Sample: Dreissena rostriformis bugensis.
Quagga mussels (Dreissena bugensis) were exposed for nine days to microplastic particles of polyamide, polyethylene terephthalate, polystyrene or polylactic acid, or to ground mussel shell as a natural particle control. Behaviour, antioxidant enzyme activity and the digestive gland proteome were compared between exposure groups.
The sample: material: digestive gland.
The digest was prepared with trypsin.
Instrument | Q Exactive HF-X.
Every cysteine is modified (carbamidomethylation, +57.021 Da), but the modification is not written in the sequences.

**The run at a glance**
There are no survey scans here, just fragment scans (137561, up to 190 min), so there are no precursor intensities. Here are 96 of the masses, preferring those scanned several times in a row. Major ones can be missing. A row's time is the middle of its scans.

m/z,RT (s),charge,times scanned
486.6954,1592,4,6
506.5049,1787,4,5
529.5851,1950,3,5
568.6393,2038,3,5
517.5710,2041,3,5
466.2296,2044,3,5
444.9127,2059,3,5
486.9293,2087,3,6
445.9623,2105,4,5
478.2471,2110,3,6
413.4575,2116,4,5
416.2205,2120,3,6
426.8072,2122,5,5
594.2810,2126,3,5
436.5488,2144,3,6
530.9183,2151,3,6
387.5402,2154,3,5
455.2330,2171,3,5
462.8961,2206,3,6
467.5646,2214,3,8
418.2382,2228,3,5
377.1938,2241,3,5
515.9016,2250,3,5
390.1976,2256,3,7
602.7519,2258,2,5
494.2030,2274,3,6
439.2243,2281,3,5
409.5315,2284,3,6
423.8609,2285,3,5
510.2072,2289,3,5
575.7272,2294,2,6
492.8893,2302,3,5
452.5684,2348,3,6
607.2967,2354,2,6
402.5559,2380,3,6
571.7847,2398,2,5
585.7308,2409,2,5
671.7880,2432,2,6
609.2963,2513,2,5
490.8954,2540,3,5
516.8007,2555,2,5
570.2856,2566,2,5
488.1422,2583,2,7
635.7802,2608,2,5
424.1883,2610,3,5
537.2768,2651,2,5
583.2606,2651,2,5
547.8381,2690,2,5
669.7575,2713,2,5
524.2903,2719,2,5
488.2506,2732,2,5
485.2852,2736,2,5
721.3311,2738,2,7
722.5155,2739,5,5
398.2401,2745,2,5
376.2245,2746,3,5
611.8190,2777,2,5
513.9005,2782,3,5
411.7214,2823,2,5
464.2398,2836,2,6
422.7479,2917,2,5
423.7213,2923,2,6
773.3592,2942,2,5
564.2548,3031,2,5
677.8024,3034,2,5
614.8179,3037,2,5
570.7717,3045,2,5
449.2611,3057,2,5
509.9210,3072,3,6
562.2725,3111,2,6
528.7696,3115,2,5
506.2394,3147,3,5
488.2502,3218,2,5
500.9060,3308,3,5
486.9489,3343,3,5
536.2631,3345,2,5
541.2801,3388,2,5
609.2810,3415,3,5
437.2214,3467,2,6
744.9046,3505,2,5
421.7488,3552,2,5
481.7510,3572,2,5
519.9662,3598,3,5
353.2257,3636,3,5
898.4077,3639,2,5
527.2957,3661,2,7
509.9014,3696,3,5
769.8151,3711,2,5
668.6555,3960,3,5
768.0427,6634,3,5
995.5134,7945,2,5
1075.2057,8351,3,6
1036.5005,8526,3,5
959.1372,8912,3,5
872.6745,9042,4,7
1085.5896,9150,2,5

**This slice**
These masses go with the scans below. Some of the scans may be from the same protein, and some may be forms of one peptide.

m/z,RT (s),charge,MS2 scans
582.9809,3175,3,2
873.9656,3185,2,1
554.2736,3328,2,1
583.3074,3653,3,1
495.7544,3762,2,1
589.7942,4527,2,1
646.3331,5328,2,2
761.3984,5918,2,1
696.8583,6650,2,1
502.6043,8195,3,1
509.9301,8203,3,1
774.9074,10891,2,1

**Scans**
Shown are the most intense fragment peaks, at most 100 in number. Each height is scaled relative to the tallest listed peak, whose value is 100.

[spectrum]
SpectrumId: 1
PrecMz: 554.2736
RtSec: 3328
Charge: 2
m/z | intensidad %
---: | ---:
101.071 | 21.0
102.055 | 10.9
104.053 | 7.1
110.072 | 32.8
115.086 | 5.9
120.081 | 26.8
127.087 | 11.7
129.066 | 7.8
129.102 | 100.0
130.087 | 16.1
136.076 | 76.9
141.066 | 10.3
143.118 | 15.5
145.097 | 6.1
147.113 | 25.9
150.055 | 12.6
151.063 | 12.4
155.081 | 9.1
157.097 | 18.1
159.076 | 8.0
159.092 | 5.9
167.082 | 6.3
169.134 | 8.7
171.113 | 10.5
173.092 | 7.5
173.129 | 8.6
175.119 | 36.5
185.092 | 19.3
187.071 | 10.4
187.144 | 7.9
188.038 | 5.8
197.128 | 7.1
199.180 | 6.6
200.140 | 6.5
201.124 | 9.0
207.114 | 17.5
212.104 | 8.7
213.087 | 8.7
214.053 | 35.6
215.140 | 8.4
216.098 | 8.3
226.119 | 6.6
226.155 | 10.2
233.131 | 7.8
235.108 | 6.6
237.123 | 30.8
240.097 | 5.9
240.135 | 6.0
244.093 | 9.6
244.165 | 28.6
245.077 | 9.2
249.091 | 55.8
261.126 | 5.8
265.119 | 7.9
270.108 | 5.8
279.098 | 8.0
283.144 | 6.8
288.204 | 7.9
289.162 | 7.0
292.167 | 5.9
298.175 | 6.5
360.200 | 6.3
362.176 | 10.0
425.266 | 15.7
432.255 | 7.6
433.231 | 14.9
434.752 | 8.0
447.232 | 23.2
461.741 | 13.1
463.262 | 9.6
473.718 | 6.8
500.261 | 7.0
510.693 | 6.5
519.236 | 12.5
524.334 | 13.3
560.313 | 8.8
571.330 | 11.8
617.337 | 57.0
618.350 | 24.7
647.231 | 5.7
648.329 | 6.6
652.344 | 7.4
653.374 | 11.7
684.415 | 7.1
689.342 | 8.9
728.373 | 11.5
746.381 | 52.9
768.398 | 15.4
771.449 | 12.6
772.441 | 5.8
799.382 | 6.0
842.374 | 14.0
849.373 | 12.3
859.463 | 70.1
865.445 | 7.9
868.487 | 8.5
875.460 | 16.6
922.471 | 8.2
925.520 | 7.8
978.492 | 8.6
Peak labels:
175.119,y1+
289.162,y3+
360.200,y4+
447.232,y5+
560.313,y6+
617.337,y7+
746.381,y8+
859.463,y9+
249.091,b2+
362.176,b3+
728.373,y8-H2O+
185.092,b2-CH4SO+
298.175,b3-CH4SO+
216.098,int(SAG)
102.055,immonium E
104.053,immonium M
Leading candidate: TM(+15.99)LEGLSAGGR
Conf.: high
Source protein: Voltage-dependent anion-selective channel protein 2 (DPMN_181893, A0A9D4DEK2, Dreissena polymorpha)

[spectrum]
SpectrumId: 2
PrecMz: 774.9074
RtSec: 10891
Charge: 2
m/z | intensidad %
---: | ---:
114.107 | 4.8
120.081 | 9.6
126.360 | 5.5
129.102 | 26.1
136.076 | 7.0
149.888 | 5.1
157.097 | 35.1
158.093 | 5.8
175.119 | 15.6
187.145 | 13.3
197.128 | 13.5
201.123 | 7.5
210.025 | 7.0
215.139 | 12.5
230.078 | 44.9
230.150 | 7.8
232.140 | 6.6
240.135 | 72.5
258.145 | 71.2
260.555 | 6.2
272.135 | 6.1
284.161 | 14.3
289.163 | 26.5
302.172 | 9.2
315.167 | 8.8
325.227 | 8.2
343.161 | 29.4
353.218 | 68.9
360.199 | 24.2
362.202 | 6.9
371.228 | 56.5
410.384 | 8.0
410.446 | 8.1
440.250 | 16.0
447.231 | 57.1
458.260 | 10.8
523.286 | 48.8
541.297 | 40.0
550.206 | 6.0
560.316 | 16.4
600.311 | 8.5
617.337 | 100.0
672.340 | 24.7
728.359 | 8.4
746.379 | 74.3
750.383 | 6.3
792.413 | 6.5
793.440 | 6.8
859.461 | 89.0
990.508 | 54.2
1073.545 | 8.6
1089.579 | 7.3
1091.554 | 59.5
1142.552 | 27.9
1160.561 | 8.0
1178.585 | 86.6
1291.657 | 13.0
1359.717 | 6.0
Relative to scan 1, this peptide measures about 441.27 Da heavier. The peaks in common include that scan's y1+, y3+, y4+, y5+, y6+, y7+, y8+ and y9+.
Peak labels:
175.119,y1+
232.140,y2+
289.163,y3+
360.199,y4+
447.231,y5+
560.316,y6+
617.337,y7+
746.379,y8+
859.461,y9+
990.508,y10+
1091.554,y11+
1178.585,y12+
1291.657,y13+
157.097,b1+
258.145,b2+
371.228,b3+
458.260,b4+
158.093,y1-NH3+
272.135,y3-NH3+
600.311,y7-NH3+
1073.545,y11-H2O+
240.135,b2-H2O+
353.218,b3-H2O+
440.250,b4-H2O+
541.297,b5-H2O+
672.340,b6-H2O+
129.102,a1+
230.150,a2+
187.145,int(TL-CO)
197.128,int(TL-H2O)
201.123,int(LS)
215.139,int(TL)
284.161,int(TLS-H2O)
302.172,int(TLS)
Leading candidate: (+43.01)-LTLSTMLEGLSAGGR
Conf.: fairly high
Source protein: Voltage-dependent anion-selective channel protein 2 (DPMN_181893, A0A9D4DEK2, Dreissena polymorpha)

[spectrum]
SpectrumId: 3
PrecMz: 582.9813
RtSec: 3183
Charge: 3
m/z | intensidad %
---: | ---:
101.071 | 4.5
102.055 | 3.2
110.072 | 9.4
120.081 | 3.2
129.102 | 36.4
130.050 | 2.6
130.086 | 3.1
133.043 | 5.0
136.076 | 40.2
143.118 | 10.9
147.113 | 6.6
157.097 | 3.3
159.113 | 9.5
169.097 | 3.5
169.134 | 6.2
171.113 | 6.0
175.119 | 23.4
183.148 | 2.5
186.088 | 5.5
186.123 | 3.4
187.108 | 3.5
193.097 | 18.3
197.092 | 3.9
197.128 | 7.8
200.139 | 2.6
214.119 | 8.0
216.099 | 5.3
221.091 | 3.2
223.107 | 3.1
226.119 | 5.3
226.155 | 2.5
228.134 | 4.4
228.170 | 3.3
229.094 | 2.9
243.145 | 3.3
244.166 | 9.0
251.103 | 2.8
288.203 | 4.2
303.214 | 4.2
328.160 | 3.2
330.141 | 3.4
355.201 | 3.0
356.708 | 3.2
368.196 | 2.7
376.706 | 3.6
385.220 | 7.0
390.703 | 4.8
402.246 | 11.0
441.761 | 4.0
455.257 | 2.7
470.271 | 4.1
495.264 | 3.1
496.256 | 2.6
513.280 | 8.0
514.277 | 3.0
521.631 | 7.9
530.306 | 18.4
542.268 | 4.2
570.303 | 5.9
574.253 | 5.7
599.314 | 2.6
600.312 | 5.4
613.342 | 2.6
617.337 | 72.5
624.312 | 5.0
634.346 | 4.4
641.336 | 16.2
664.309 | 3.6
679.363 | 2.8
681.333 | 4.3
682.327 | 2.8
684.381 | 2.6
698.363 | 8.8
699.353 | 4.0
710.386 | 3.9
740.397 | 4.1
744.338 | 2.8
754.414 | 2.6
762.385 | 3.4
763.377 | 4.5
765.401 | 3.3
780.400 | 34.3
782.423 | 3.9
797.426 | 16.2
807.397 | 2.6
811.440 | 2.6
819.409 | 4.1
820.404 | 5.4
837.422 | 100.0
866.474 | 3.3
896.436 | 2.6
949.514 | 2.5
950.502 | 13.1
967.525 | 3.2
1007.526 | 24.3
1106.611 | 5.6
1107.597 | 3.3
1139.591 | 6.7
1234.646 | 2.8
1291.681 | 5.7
Peak labels:
175.119,y1+
288.203,y2+
402.246,y3+
530.306,y4+
617.337,y5+
780.400,y6+
390.703,y6++
837.422,y7+
950.502,y8+
1007.526,y9+
1106.611,y10+
1234.646,y11+
1291.681,y12+
710.386,y13++
214.119,b2+
328.160,b3+
513.280,b5+
641.336,b6+
740.397,b7+
797.426,b8+
967.525,b10+
385.220,y3-NH3+
600.312,y5-NH3+
762.385,y6-H2O+
763.377,y6-NH3+
819.409,y7-H2O+
820.404,y7-NH3+
197.092,b2-NH3+
495.264,b5-H2O+
496.256,b5-NH3+
624.312,b6-NH3+
949.514,b10-H2O+
186.123,a2+
613.342,a6+
129.102,int(VG-CO)
143.118,int(GL-CO)
157.097,int(VG)
171.113,int(GL)
186.088,int(GQ)
193.097,int(GY-CO)
200.139,int(QV-CO)
216.099,int(SQ)
221.091,int(GY)
223.107,int(YS-CO)
228.134,int(QV)
229.094,int(NN)
243.145,int(NK)
251.103,int(YS)
330.141,int(SQN)
101.071,immonium Q
136.076,immonium Y
Leading candidate: VNNKGQVGLGYSQNIR
Conf.: high
Source protein: Voltage-dependent anion-selective channel protein 2 (DPMN_181893, A0A9D4DEK2, Dreissena polymorpha)

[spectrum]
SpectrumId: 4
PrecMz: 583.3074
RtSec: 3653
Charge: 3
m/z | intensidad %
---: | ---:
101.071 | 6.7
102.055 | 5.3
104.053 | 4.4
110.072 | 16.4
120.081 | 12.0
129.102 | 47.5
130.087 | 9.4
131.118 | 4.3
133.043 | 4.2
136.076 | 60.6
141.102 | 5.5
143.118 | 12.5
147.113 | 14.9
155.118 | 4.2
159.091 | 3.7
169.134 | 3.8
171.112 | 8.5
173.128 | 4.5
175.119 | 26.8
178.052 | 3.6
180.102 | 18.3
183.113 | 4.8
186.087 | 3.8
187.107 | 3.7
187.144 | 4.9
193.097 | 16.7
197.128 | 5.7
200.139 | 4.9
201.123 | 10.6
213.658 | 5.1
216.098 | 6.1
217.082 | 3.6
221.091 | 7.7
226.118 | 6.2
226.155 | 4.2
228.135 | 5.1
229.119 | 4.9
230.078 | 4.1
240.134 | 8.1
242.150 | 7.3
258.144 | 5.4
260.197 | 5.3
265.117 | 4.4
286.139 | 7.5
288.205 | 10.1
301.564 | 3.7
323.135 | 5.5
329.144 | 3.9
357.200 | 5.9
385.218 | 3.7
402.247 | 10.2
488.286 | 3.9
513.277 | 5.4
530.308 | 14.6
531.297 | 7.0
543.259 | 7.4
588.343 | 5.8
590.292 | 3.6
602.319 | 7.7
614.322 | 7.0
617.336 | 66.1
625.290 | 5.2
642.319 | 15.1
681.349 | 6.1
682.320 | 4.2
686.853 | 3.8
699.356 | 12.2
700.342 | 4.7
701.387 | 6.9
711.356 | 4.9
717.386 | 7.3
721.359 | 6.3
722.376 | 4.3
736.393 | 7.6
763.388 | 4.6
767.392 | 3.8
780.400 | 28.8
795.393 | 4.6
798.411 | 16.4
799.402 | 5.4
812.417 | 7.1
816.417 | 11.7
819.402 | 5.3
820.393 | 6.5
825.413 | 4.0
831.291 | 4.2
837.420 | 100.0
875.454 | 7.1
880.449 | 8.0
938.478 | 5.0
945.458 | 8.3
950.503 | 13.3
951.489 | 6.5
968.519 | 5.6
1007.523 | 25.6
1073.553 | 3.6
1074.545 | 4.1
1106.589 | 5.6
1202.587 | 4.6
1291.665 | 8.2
Relative to scan 3, this peptide measures about 0.98 Da heavier. Shared peaks include that scan's y4+, y5+, y6+, y7+, y8+, y9+, y10+ and y12+. Shifted by that mass: scan 3's b3+ to 329.144, b6+ to 642.319, b8+ to 798.411, b10+ to 968.519.
Peak labels:
175.119,y1+
288.205,y2+
402.247,y3+
530.308,y4+
617.336,y5+
780.400,y6+
837.420,y7+
950.503,y8+
1007.523,y9+
1106.589,y10+
1291.665,y12+
329.144,b3+
642.319,b6+
798.411,b8+
968.519,b10+
385.218,y3-NH3+
513.277,y4-NH3+
819.402,y7-H2O+
820.393,y7-NH3+
701.387,y13-H2O++
816.417,y15-NH3++
625.290,b6-NH3+
951.489,b10-NH3+
187.107,a2+
614.322,a6+
143.118,int(GL-CO)
171.112,int(GL)
186.087,int(GQ)
193.097,int(GY-CO)
200.139,int(QV-CO)
216.098,int(SQ)
221.091,int(GY)
228.135,int(QV)
230.078,int(N(+0.98)N)
101.071,immonium Q
136.076,immonium Y
Leading candidate: VN(+0.98)NKGQVGLGYSQNIR
Conf.: medium
Close rivals: VNN(+0.98)KGQVGLGYSQNIR - very low
Positional isomers that this scan does not fully resolve.
Source protein: Voltage-dependent anion-selective channel protein 2 (DPMN_181893, A0A9D4DEK2, Dreissena polymorpha)

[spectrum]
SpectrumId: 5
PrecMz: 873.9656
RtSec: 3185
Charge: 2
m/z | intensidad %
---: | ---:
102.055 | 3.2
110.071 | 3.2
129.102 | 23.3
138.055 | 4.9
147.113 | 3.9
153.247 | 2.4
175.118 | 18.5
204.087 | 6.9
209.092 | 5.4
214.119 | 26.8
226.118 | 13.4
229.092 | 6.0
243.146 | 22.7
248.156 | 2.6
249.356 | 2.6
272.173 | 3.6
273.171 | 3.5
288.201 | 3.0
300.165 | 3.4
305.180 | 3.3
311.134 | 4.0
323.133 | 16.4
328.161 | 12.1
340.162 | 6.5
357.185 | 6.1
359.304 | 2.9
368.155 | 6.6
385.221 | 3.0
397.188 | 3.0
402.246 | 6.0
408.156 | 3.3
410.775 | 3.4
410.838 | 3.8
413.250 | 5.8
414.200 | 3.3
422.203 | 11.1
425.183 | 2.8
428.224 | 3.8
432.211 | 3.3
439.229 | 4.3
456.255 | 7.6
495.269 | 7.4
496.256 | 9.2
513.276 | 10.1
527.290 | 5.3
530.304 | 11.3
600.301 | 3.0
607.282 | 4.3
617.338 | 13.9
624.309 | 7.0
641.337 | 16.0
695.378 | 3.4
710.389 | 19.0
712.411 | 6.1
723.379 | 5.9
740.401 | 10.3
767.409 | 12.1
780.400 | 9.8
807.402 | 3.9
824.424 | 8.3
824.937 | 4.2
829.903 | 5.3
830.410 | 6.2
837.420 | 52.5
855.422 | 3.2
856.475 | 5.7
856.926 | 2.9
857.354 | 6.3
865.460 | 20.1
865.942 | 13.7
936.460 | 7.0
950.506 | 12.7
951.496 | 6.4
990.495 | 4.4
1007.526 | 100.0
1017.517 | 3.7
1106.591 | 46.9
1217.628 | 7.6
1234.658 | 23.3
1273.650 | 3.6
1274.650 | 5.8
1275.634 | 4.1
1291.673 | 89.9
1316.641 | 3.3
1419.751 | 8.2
The same neutral mass as scan 3, in a different charge state and at about the same time. The peaks in common include scan 3's y6+, y7+, y8+, y9+, y10+, y11+, y12+ and y13++.
Peak labels:
175.118,y1+
288.201,y2+
402.246,y3+
530.304,y4+
617.338,y5+
780.400,y6+
837.420,y7+
950.506,y8+
1007.526,y9+
1106.591,y10+
1234.658,y11+
1291.673,y12+
1419.751,y13+
710.389,y13++
767.409,y14++
824.424,y15++
214.119,b2+
328.161,b3+
456.255,b4+
513.276,b5+
641.337,b6+
740.401,b7+
1217.628,b12+
385.221,y3-NH3+
600.301,y5-NH3+
990.495,y9-NH3+
1273.650,y12-H2O+
1274.650,y12-NH3+
311.134,b3-NH3+
439.229,b4-NH3+
495.269,b5-H2O+
496.256,b5-NH3+
624.309,b6-NH3+
723.379,b7-NH3+
300.165,a3+
712.411,a7+
865.460,parent-NH3++
229.092,int(NN)
243.146,int(NK)
357.185,int(NNK)
413.250,int(KGQV)
428.224,int(NKGQ)
Leading candidate: VNNKGQVGLGYSQNIR
Conf.: high
Source protein: Voltage-dependent anion-selective channel protein 2 (DPMN_181893, A0A9D4DEK2, Dreissena polymorpha)

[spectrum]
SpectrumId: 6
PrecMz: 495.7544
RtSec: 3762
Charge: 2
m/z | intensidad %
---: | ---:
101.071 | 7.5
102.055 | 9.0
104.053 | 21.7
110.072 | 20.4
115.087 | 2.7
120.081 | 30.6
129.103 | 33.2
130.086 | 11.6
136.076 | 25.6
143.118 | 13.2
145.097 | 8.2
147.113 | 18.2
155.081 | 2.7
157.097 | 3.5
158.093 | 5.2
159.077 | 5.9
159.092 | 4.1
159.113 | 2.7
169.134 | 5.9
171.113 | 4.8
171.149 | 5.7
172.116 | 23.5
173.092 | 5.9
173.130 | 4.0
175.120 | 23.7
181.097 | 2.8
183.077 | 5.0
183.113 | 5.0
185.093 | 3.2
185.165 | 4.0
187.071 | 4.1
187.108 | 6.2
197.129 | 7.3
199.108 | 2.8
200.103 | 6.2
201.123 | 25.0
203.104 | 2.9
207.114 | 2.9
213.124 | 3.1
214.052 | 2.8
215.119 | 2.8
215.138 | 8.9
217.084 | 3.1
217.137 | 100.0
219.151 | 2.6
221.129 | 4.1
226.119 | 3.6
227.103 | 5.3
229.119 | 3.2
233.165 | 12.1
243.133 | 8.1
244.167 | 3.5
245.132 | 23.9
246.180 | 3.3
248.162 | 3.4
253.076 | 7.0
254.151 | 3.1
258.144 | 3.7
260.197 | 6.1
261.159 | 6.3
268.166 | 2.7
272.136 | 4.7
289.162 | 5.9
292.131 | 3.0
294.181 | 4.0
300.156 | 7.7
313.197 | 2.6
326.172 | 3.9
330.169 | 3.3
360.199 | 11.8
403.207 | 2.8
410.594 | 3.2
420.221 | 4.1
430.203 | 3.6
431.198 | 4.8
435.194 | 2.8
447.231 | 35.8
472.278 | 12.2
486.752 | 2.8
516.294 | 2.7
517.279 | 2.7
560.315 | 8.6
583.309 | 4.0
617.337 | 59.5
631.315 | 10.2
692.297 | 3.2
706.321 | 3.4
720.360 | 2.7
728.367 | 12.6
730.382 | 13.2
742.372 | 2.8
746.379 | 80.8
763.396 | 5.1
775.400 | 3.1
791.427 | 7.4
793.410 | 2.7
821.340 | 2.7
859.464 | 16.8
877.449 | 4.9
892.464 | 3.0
Compared with scan 1, the neutral mass is about 117.04 Da lighter. Recurring here: that scan's y1+, y3+, y4+, y5+, y6+, y7+, y8+ and y9+. Shifted by that mass: scan 1's b3+ to 245.132 (b2+ here).
Peak labels:
175.120,y1+
289.162,y3+
360.199,y4+
447.231,y5+
560.315,y6+
617.337,y7+
746.379,y8+
859.464,y9+
245.132,b2+
431.198,b4+
631.315,b6+
158.093,y1-NH3+
272.136,y3-NH3+
430.203,y5-NH3+
728.367,y8-H2O+
217.137,a2+
486.752,parent-H2O++
143.118,int(GL-CO)
159.077,int(SA)
171.113,int(GL)
173.130,int(LS-CO)
183.113,int(LS-H2O)
187.071,int(EG)
201.123,int(LS)
215.138,int(LE-CO)
243.133,int(LE)
258.144,int(GLS)
300.156,int(LEG)
102.055,immonium E
104.053,immonium M
Leading candidate: MLEGLSAGGR
Conf.: high
Source protein: Voltage-dependent anion-selective channel protein 2 (DPMN_181893, A0A9D4DEK2, Dreissena polymorpha)

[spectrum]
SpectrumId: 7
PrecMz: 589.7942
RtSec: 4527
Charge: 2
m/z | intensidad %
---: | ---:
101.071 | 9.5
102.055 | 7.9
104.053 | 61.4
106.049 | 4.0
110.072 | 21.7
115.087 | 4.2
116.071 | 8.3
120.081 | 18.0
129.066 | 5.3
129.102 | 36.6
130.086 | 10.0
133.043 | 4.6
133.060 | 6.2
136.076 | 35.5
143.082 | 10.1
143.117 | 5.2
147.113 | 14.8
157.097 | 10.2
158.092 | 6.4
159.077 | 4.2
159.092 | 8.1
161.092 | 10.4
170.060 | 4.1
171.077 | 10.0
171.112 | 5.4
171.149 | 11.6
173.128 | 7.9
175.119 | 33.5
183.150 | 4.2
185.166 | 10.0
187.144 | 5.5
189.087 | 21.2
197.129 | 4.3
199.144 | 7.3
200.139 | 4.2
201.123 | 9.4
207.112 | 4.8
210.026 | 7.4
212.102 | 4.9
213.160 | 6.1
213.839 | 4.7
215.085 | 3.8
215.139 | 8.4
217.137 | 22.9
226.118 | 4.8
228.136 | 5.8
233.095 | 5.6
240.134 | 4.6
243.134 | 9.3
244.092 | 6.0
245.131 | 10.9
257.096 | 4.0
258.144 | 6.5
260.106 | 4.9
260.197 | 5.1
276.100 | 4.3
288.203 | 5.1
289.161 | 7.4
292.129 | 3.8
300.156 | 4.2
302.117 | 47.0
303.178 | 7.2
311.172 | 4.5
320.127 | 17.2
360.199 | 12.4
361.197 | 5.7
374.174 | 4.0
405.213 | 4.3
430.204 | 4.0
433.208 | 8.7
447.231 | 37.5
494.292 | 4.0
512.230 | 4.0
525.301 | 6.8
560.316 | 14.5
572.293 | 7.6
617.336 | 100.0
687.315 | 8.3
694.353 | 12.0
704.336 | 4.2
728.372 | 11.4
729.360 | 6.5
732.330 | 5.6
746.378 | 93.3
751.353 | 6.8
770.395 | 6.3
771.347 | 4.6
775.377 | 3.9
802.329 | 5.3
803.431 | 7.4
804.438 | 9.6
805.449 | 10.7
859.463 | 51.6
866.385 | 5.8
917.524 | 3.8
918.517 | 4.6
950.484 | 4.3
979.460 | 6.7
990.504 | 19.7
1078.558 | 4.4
Compared with scan 6, the neutral mass is about 188.08 Da heavier. Shared peaks include that scan's y1+, y3+, y4+, y5+, y6+, y7+, y8+ and y9+. Moved by the same mass: that scan's b2+ to 433.208 (b4+ here).
Peak labels:
175.119,y1+
289.161,y3+
360.199,y4+
447.231,y5+
560.316,y6+
617.336,y7+
746.378,y8+
859.463,y9+
990.504,y10+
189.087,b2+
320.127,b3+
433.208,b4+
158.092,y1-NH3+
430.204,y5-NH3+
728.372,y8-H2O+
171.077,b2-H2O+
302.117,b3-H2O+
161.092,a2+
292.129,a3+
405.213,a4+
101.071,int(AG-CO)
129.066,int(AG)
143.117,int(GL-CO)
159.077,int(SA)
171.112,int(GL)
173.128,int(LS-CO)
201.123,int(LS)
215.085,int(TM-H2O)
215.139,int(LE-CO)
217.137,int(ML-CO)
233.095,int(TM)
240.134,int(GLS-H2O)
243.134,int(LE)
245.131,int(ML)
258.144,int(GLS)
300.156,int(LEG)
374.174,int(MLE)
102.055,immonium E
104.053,immonium M
Leading candidate: STMLEGLSAGGR
Conf.: high
Source protein: Voltage-dependent anion-selective channel protein 2 (DPMN_181893, A0A9D4DEK2, Dreissena polymorpha)

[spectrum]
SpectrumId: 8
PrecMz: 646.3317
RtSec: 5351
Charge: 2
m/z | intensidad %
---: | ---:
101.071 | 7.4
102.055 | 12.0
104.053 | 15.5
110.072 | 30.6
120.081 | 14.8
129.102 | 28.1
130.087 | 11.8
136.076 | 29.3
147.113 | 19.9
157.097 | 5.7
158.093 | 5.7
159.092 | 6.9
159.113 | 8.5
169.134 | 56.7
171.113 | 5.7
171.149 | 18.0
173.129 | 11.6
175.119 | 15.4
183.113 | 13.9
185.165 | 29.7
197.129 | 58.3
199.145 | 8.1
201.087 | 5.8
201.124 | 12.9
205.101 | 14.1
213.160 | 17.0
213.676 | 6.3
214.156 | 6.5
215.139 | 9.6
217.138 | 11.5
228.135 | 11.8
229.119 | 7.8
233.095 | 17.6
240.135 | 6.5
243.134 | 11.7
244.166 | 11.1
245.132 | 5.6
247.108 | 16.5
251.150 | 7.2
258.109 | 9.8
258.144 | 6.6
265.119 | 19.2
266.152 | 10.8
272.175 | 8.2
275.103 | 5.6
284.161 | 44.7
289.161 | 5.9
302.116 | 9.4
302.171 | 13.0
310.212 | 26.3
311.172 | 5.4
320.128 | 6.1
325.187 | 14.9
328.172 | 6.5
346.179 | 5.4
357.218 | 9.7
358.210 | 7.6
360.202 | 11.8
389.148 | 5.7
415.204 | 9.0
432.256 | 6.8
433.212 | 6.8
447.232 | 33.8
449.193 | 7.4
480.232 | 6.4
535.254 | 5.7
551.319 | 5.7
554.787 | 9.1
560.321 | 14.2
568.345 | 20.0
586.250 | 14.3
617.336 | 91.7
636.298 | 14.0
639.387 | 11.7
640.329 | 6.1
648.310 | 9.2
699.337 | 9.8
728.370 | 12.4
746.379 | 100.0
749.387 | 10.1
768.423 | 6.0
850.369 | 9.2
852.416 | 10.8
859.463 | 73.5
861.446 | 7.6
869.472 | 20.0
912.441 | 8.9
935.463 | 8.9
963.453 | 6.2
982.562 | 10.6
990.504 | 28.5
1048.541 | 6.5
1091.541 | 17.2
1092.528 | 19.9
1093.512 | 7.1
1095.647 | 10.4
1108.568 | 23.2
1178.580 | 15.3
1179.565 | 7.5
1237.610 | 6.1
Against scan 7, this peptide measures about 113.07 Da heavier. Recurring here: that scan's y3+, y4+, y5+, y6+, y7+, y8+, y9+ and y10+. Moved by the same mass: scan 7's b3+ to 433.212 (b4+ here).
Peak labels:
175.119,y1+
289.161,y3+
360.202,y4+
447.232,y5+
560.321,y6+
617.336,y7+
746.379,y8+
859.463,y9+
990.504,y10+
1178.580,y12+
201.124,b2+
302.171,b3+
433.212,b4+
158.093,y1-NH3+
728.370,y8-H2O+
183.113,b2-H2O+
284.161,b3-H2O+
415.204,b4-H2O+
173.129,a2+
240.135,int(GLS-H2O)
258.144,int(GLS)
302.116,int(STM-H2O)
320.128,int(STM)
328.172,int(TML-H2O)
346.179,int(TML)
102.055,immonium E
104.053,immonium M
Leading candidate: LSTMLEGLSAGGR
Conf.: fairly high
Source protein: Voltage-dependent anion-selective channel protein 2 (DPMN_181893, A0A9D4DEK2, Dreissena polymorpha)

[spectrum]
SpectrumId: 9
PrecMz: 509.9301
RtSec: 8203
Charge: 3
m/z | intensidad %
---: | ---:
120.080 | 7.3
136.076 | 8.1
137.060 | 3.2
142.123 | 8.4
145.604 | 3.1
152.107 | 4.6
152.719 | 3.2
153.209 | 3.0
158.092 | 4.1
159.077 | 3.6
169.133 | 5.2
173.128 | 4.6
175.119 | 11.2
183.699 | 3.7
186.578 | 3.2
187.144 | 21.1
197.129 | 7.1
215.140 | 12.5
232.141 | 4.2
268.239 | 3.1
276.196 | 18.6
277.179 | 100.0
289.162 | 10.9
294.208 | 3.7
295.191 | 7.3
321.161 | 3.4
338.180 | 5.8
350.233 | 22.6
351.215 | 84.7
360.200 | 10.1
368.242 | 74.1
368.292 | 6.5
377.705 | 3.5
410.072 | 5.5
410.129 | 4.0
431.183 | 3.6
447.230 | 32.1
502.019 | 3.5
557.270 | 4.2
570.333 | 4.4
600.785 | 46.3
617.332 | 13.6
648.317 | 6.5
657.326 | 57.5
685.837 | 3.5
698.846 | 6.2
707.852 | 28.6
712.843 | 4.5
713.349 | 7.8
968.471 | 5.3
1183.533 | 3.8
Against scan 2, the neutral mass is about 21.03 Da lighter. Shared peaks include scan 2's y1+, y2+, y3+, y4+, y5+ and y7+.
Peak labels:
175.119,y1+
232.141,y2+
289.162,y3+
360.200,y4+
447.230,y5+
617.332,y7+
557.270,y11++
600.785,y12++
657.326,y13++
707.852,y14++
215.140,b2+
968.471,b9+
158.092,y1-NH3+
1183.533,y12-NH3+
648.317,y13-H2O++
698.846,y14-H2O++
197.129,b2-H2O+
187.144,a2+
Leading candidate: LTLSTMLEGLSAGGR with a sodium ion in place of a proton (+21.982 Da) (unlocalised)
Conf.: fairly high
Source protein: Voltage-dependent anion-selective channel protein 2 (DPMN_181893, A0A9D4DEK2, Dreissena polymorpha)

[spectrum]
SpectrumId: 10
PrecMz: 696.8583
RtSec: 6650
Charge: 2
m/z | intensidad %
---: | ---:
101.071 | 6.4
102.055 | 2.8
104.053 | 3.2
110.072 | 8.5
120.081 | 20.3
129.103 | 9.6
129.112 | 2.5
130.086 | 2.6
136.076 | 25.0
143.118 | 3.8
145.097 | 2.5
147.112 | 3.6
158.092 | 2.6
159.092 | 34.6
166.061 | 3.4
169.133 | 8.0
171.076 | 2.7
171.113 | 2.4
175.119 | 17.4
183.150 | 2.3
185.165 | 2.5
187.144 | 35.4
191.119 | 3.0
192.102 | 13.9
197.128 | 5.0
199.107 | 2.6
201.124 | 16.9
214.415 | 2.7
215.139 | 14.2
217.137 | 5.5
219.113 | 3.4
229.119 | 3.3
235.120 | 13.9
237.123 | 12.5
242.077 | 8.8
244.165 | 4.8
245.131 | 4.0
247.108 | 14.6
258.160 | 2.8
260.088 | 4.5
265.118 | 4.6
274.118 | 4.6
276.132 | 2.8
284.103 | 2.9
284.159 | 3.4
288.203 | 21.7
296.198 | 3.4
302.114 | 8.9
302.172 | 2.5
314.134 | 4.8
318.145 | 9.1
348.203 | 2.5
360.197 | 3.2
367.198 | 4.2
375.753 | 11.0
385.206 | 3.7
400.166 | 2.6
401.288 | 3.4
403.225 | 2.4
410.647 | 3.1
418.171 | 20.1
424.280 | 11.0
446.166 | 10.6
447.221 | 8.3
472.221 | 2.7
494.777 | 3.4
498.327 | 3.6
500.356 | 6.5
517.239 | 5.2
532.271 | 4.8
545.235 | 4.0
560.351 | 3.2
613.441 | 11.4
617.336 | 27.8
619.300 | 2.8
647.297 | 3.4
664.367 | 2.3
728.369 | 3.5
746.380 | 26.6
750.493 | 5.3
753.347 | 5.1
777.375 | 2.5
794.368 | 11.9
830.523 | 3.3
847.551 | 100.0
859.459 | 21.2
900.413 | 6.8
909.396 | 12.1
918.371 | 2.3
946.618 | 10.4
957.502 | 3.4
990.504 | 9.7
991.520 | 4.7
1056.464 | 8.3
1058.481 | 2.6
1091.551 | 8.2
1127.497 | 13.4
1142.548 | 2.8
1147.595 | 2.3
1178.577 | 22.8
Compared with scan 8, this peptide measures about 101.05 Da heavier. Recurring here: that scan's y1+, y4+, y7+, y8+, y9+, y10+ and y12+. Shifted by that mass: that scan's b2+ to 302.172 (b3+ here).
Peak labels:
175.119,y1+
360.197,y4+
617.336,y7+
746.380,y8+
859.459,y9+
990.504,y10+
1091.551,y11+
1178.577,y12+
215.139,b2+
302.172,b3+
158.092,y1-NH3+
728.369,y8-H2O+
197.128,b2-H2O+
284.159,b3-H2O+
385.206,b4-H2O+
187.144,a2+
102.055,immonium E
104.053,immonium M
129.112,immonium R
Leading candidate: TLSTMLEGLSAGGR
Conf.: high
Source protein: Voltage-dependent anion-selective channel protein 2 (DPMN_181893, A0A9D4DEK2, Dreissena polymorpha)

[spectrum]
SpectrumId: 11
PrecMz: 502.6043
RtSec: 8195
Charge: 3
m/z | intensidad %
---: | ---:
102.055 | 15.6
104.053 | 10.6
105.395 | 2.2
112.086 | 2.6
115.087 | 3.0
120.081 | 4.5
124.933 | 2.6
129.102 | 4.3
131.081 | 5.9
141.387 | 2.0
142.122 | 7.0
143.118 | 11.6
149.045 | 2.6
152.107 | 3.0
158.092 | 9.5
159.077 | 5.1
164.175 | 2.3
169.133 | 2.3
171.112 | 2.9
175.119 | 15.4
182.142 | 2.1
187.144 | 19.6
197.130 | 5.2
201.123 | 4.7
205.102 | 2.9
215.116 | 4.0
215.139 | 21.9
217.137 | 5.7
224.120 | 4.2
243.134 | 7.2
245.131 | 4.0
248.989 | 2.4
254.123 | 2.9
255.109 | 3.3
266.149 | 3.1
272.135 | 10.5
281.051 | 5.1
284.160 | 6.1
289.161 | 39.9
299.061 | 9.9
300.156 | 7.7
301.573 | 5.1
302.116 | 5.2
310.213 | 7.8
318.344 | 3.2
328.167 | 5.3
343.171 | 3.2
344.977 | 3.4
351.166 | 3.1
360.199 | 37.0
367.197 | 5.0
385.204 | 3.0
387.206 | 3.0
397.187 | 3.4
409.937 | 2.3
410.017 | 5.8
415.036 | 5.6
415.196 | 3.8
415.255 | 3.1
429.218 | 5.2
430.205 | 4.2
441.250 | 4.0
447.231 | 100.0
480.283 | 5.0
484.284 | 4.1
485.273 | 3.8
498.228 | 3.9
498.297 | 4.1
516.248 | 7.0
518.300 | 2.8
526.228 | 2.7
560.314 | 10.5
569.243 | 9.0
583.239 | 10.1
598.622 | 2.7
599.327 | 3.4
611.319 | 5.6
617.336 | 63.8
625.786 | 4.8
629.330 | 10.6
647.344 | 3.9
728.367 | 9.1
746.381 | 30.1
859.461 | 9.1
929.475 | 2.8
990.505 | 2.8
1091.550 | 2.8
Against scan 9, this peptide measures about 21.98 Da lighter. The peaks in common include that scan's b2+, y1+, y3+, y4+, y5+ and y7+.
Peak labels:
175.119,y1+
289.161,y3+
360.199,y4+
447.231,y5+
224.120,y5++
560.314,y6+
617.336,y7+
746.381,y8+
859.461,y9+
990.505,y10+
1091.550,y11+
215.139,b2+
415.255,b4+
647.344,b6+
158.092,y1-NH3+
215.116,y2-NH3+
272.135,y3-NH3+
343.171,y4-NH3+
429.218,y5-H2O+
430.205,y5-NH3+
599.327,y7-H2O+
728.367,y8-H2O+
197.130,b2-H2O+
310.213,b3-H2O+
498.297,b5-H2O+
629.330,b6-H2O+
187.144,a2+
131.081,int(SA-CO)
143.118,int(GL-CO)
159.077,int(SA)
171.112,int(GL)
201.123,int(LS)
217.137,int(ML-CO)
243.134,int(LE)
245.131,int(ML)
300.156,int(LEG)
102.055,immonium E
104.053,immonium M
112.086,immonium R-NH3
Leading candidate: LTLSTMLEGLSAGGR
Conf.: high
Source protein: Voltage-dependent anion-selective channel protein 2 (DPMN_181893, A0A9D4DEK2, Dreissena polymorpha)

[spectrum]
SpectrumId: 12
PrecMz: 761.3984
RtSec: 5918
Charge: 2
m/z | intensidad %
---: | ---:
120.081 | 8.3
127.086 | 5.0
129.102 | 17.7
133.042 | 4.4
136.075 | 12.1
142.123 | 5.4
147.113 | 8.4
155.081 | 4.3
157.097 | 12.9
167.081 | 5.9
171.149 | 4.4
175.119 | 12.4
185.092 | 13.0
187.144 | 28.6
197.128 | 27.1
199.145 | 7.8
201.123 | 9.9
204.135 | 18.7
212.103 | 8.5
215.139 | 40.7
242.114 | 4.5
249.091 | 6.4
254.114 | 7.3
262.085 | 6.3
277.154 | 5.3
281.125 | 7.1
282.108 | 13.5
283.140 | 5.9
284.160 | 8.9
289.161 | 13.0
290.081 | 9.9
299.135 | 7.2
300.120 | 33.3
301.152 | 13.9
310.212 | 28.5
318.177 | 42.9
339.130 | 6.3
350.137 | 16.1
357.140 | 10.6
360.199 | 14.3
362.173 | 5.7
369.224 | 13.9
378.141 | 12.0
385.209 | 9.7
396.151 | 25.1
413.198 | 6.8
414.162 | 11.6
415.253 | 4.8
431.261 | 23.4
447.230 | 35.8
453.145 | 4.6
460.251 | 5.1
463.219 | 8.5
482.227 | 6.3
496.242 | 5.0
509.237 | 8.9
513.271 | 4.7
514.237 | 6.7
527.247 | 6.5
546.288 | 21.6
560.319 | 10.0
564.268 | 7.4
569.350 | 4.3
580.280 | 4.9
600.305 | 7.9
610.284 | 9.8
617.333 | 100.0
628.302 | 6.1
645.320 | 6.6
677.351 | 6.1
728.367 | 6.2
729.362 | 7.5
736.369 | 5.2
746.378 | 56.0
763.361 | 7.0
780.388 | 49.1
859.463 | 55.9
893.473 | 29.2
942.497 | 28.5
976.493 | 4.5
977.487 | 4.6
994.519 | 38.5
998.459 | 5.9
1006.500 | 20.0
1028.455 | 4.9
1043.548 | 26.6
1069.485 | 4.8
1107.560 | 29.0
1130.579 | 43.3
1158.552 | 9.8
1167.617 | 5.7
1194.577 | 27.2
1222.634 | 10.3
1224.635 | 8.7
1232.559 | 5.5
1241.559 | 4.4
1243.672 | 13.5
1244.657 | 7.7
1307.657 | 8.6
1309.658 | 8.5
Compared with scan 11, the neutral mass is about 15.99 Da heavier. Recurring here: scan 11's y1+, y3+, y4+, y5+, y6+, y7+, y8+ and y9+. Moved by the same mass: that scan's y10+ to 1006.500.
Peak labels:
175.119,y1+
289.161,y3+
360.199,y4+
447.230,y5+
560.319,y6+
617.333,y7+
746.378,y8+
859.463,y9+
1006.500,y10+
1194.577,y12+
1307.657,y13+
215.139,b2+
415.253,b4+
600.305,y7-NH3+
728.367,y8-H2O+
942.497,y10-CH4SO+
1043.548,y11-CH4SO+
1130.579,y12-CH4SO+
197.128,b2-H2O+
310.212,b3-H2O+
645.320,b6-H2O+
187.144,a2+
362.173,int(TM(+15.99)L)
Leading candidate: LTLSTM(+15.99)LEGLSAGGR
Conf.: high
Source protein: Voltage-dependent anion-selective channel protein 2 (DPMN_181893, A0A9D4DEK2, Dreissena polymorpha)
Probable co-eluting peptide: CEYAFDFETPSR, 2+, precursor 761.32. Ions: b2+ 290.081, b3+ 453.145, y4+ 460.251, y8+ 998.459, y10+ 1232.559

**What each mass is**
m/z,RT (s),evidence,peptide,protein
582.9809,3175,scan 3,VNNKGQVGLGYSQNIR,Voltage-dependent anion-selective channel protein 2 (A0A9D4DEK2)
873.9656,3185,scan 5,VNNKGQVGLGYSQNIR,Voltage-dependent anion-selective channel protein 2 (A0A9D4DEK2)
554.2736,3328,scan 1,TM(+15.99)LEGLSAGGR,Voltage-dependent anion-selective channel protein 2 (A0A9D4DEK2)
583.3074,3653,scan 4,VN(+0.98)NKGQVGLGYSQNIR (site uncertain),Voltage-dependent anion-selective channel protein 2 (A0A9D4DEK2)
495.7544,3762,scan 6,MLEGLSAGGR,Voltage-dependent anion-selective channel protein 2 (A0A9D4DEK2)
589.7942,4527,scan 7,STMLEGLSAGGR,Voltage-dependent anion-selective channel protein 2 (A0A9D4DEK2)
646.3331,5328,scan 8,LSTMLEGLSAGGR,Voltage-dependent anion-selective channel protein 2 (A0A9D4DEK2)
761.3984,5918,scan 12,LTLSTM(+15.99)LEGLSAGGR,Voltage-dependent anion-selective channel protein 2 (A0A9D4DEK2)
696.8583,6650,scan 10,TLSTMLEGLSAGGR,Voltage-dependent anion-selective channel protein 2 (A0A9D4DEK2)
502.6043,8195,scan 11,LTLSTMLEGLSAGGR,Voltage-dependent anion-selective channel protein 2 (A0A9D4DEK2)
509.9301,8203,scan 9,LTLSTMLEGLSAGGR with a sodium ion in place of a proton (+21.982 Da) (unlocalised),Voltage-dependent anion-selective channel protein 2 (A0A9D4DEK2)
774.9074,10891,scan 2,(+43.01)-LTLSTMLEGLSAGGR,Voltage-dependent anion-selective channel protein 2 (A0A9D4DEK2)

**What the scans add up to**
- Scans 1, 2, 3, 4, 5, 6, 7, 8, 9, 10, 11 and 12: 7 peptides of Voltage-dependent anion-selective channel protein 2 (DPMN_181893, A0A9D4DEK2, Dreissena polymorpha). These scans cover residues 236-251 and 256-270 of its 280 residues.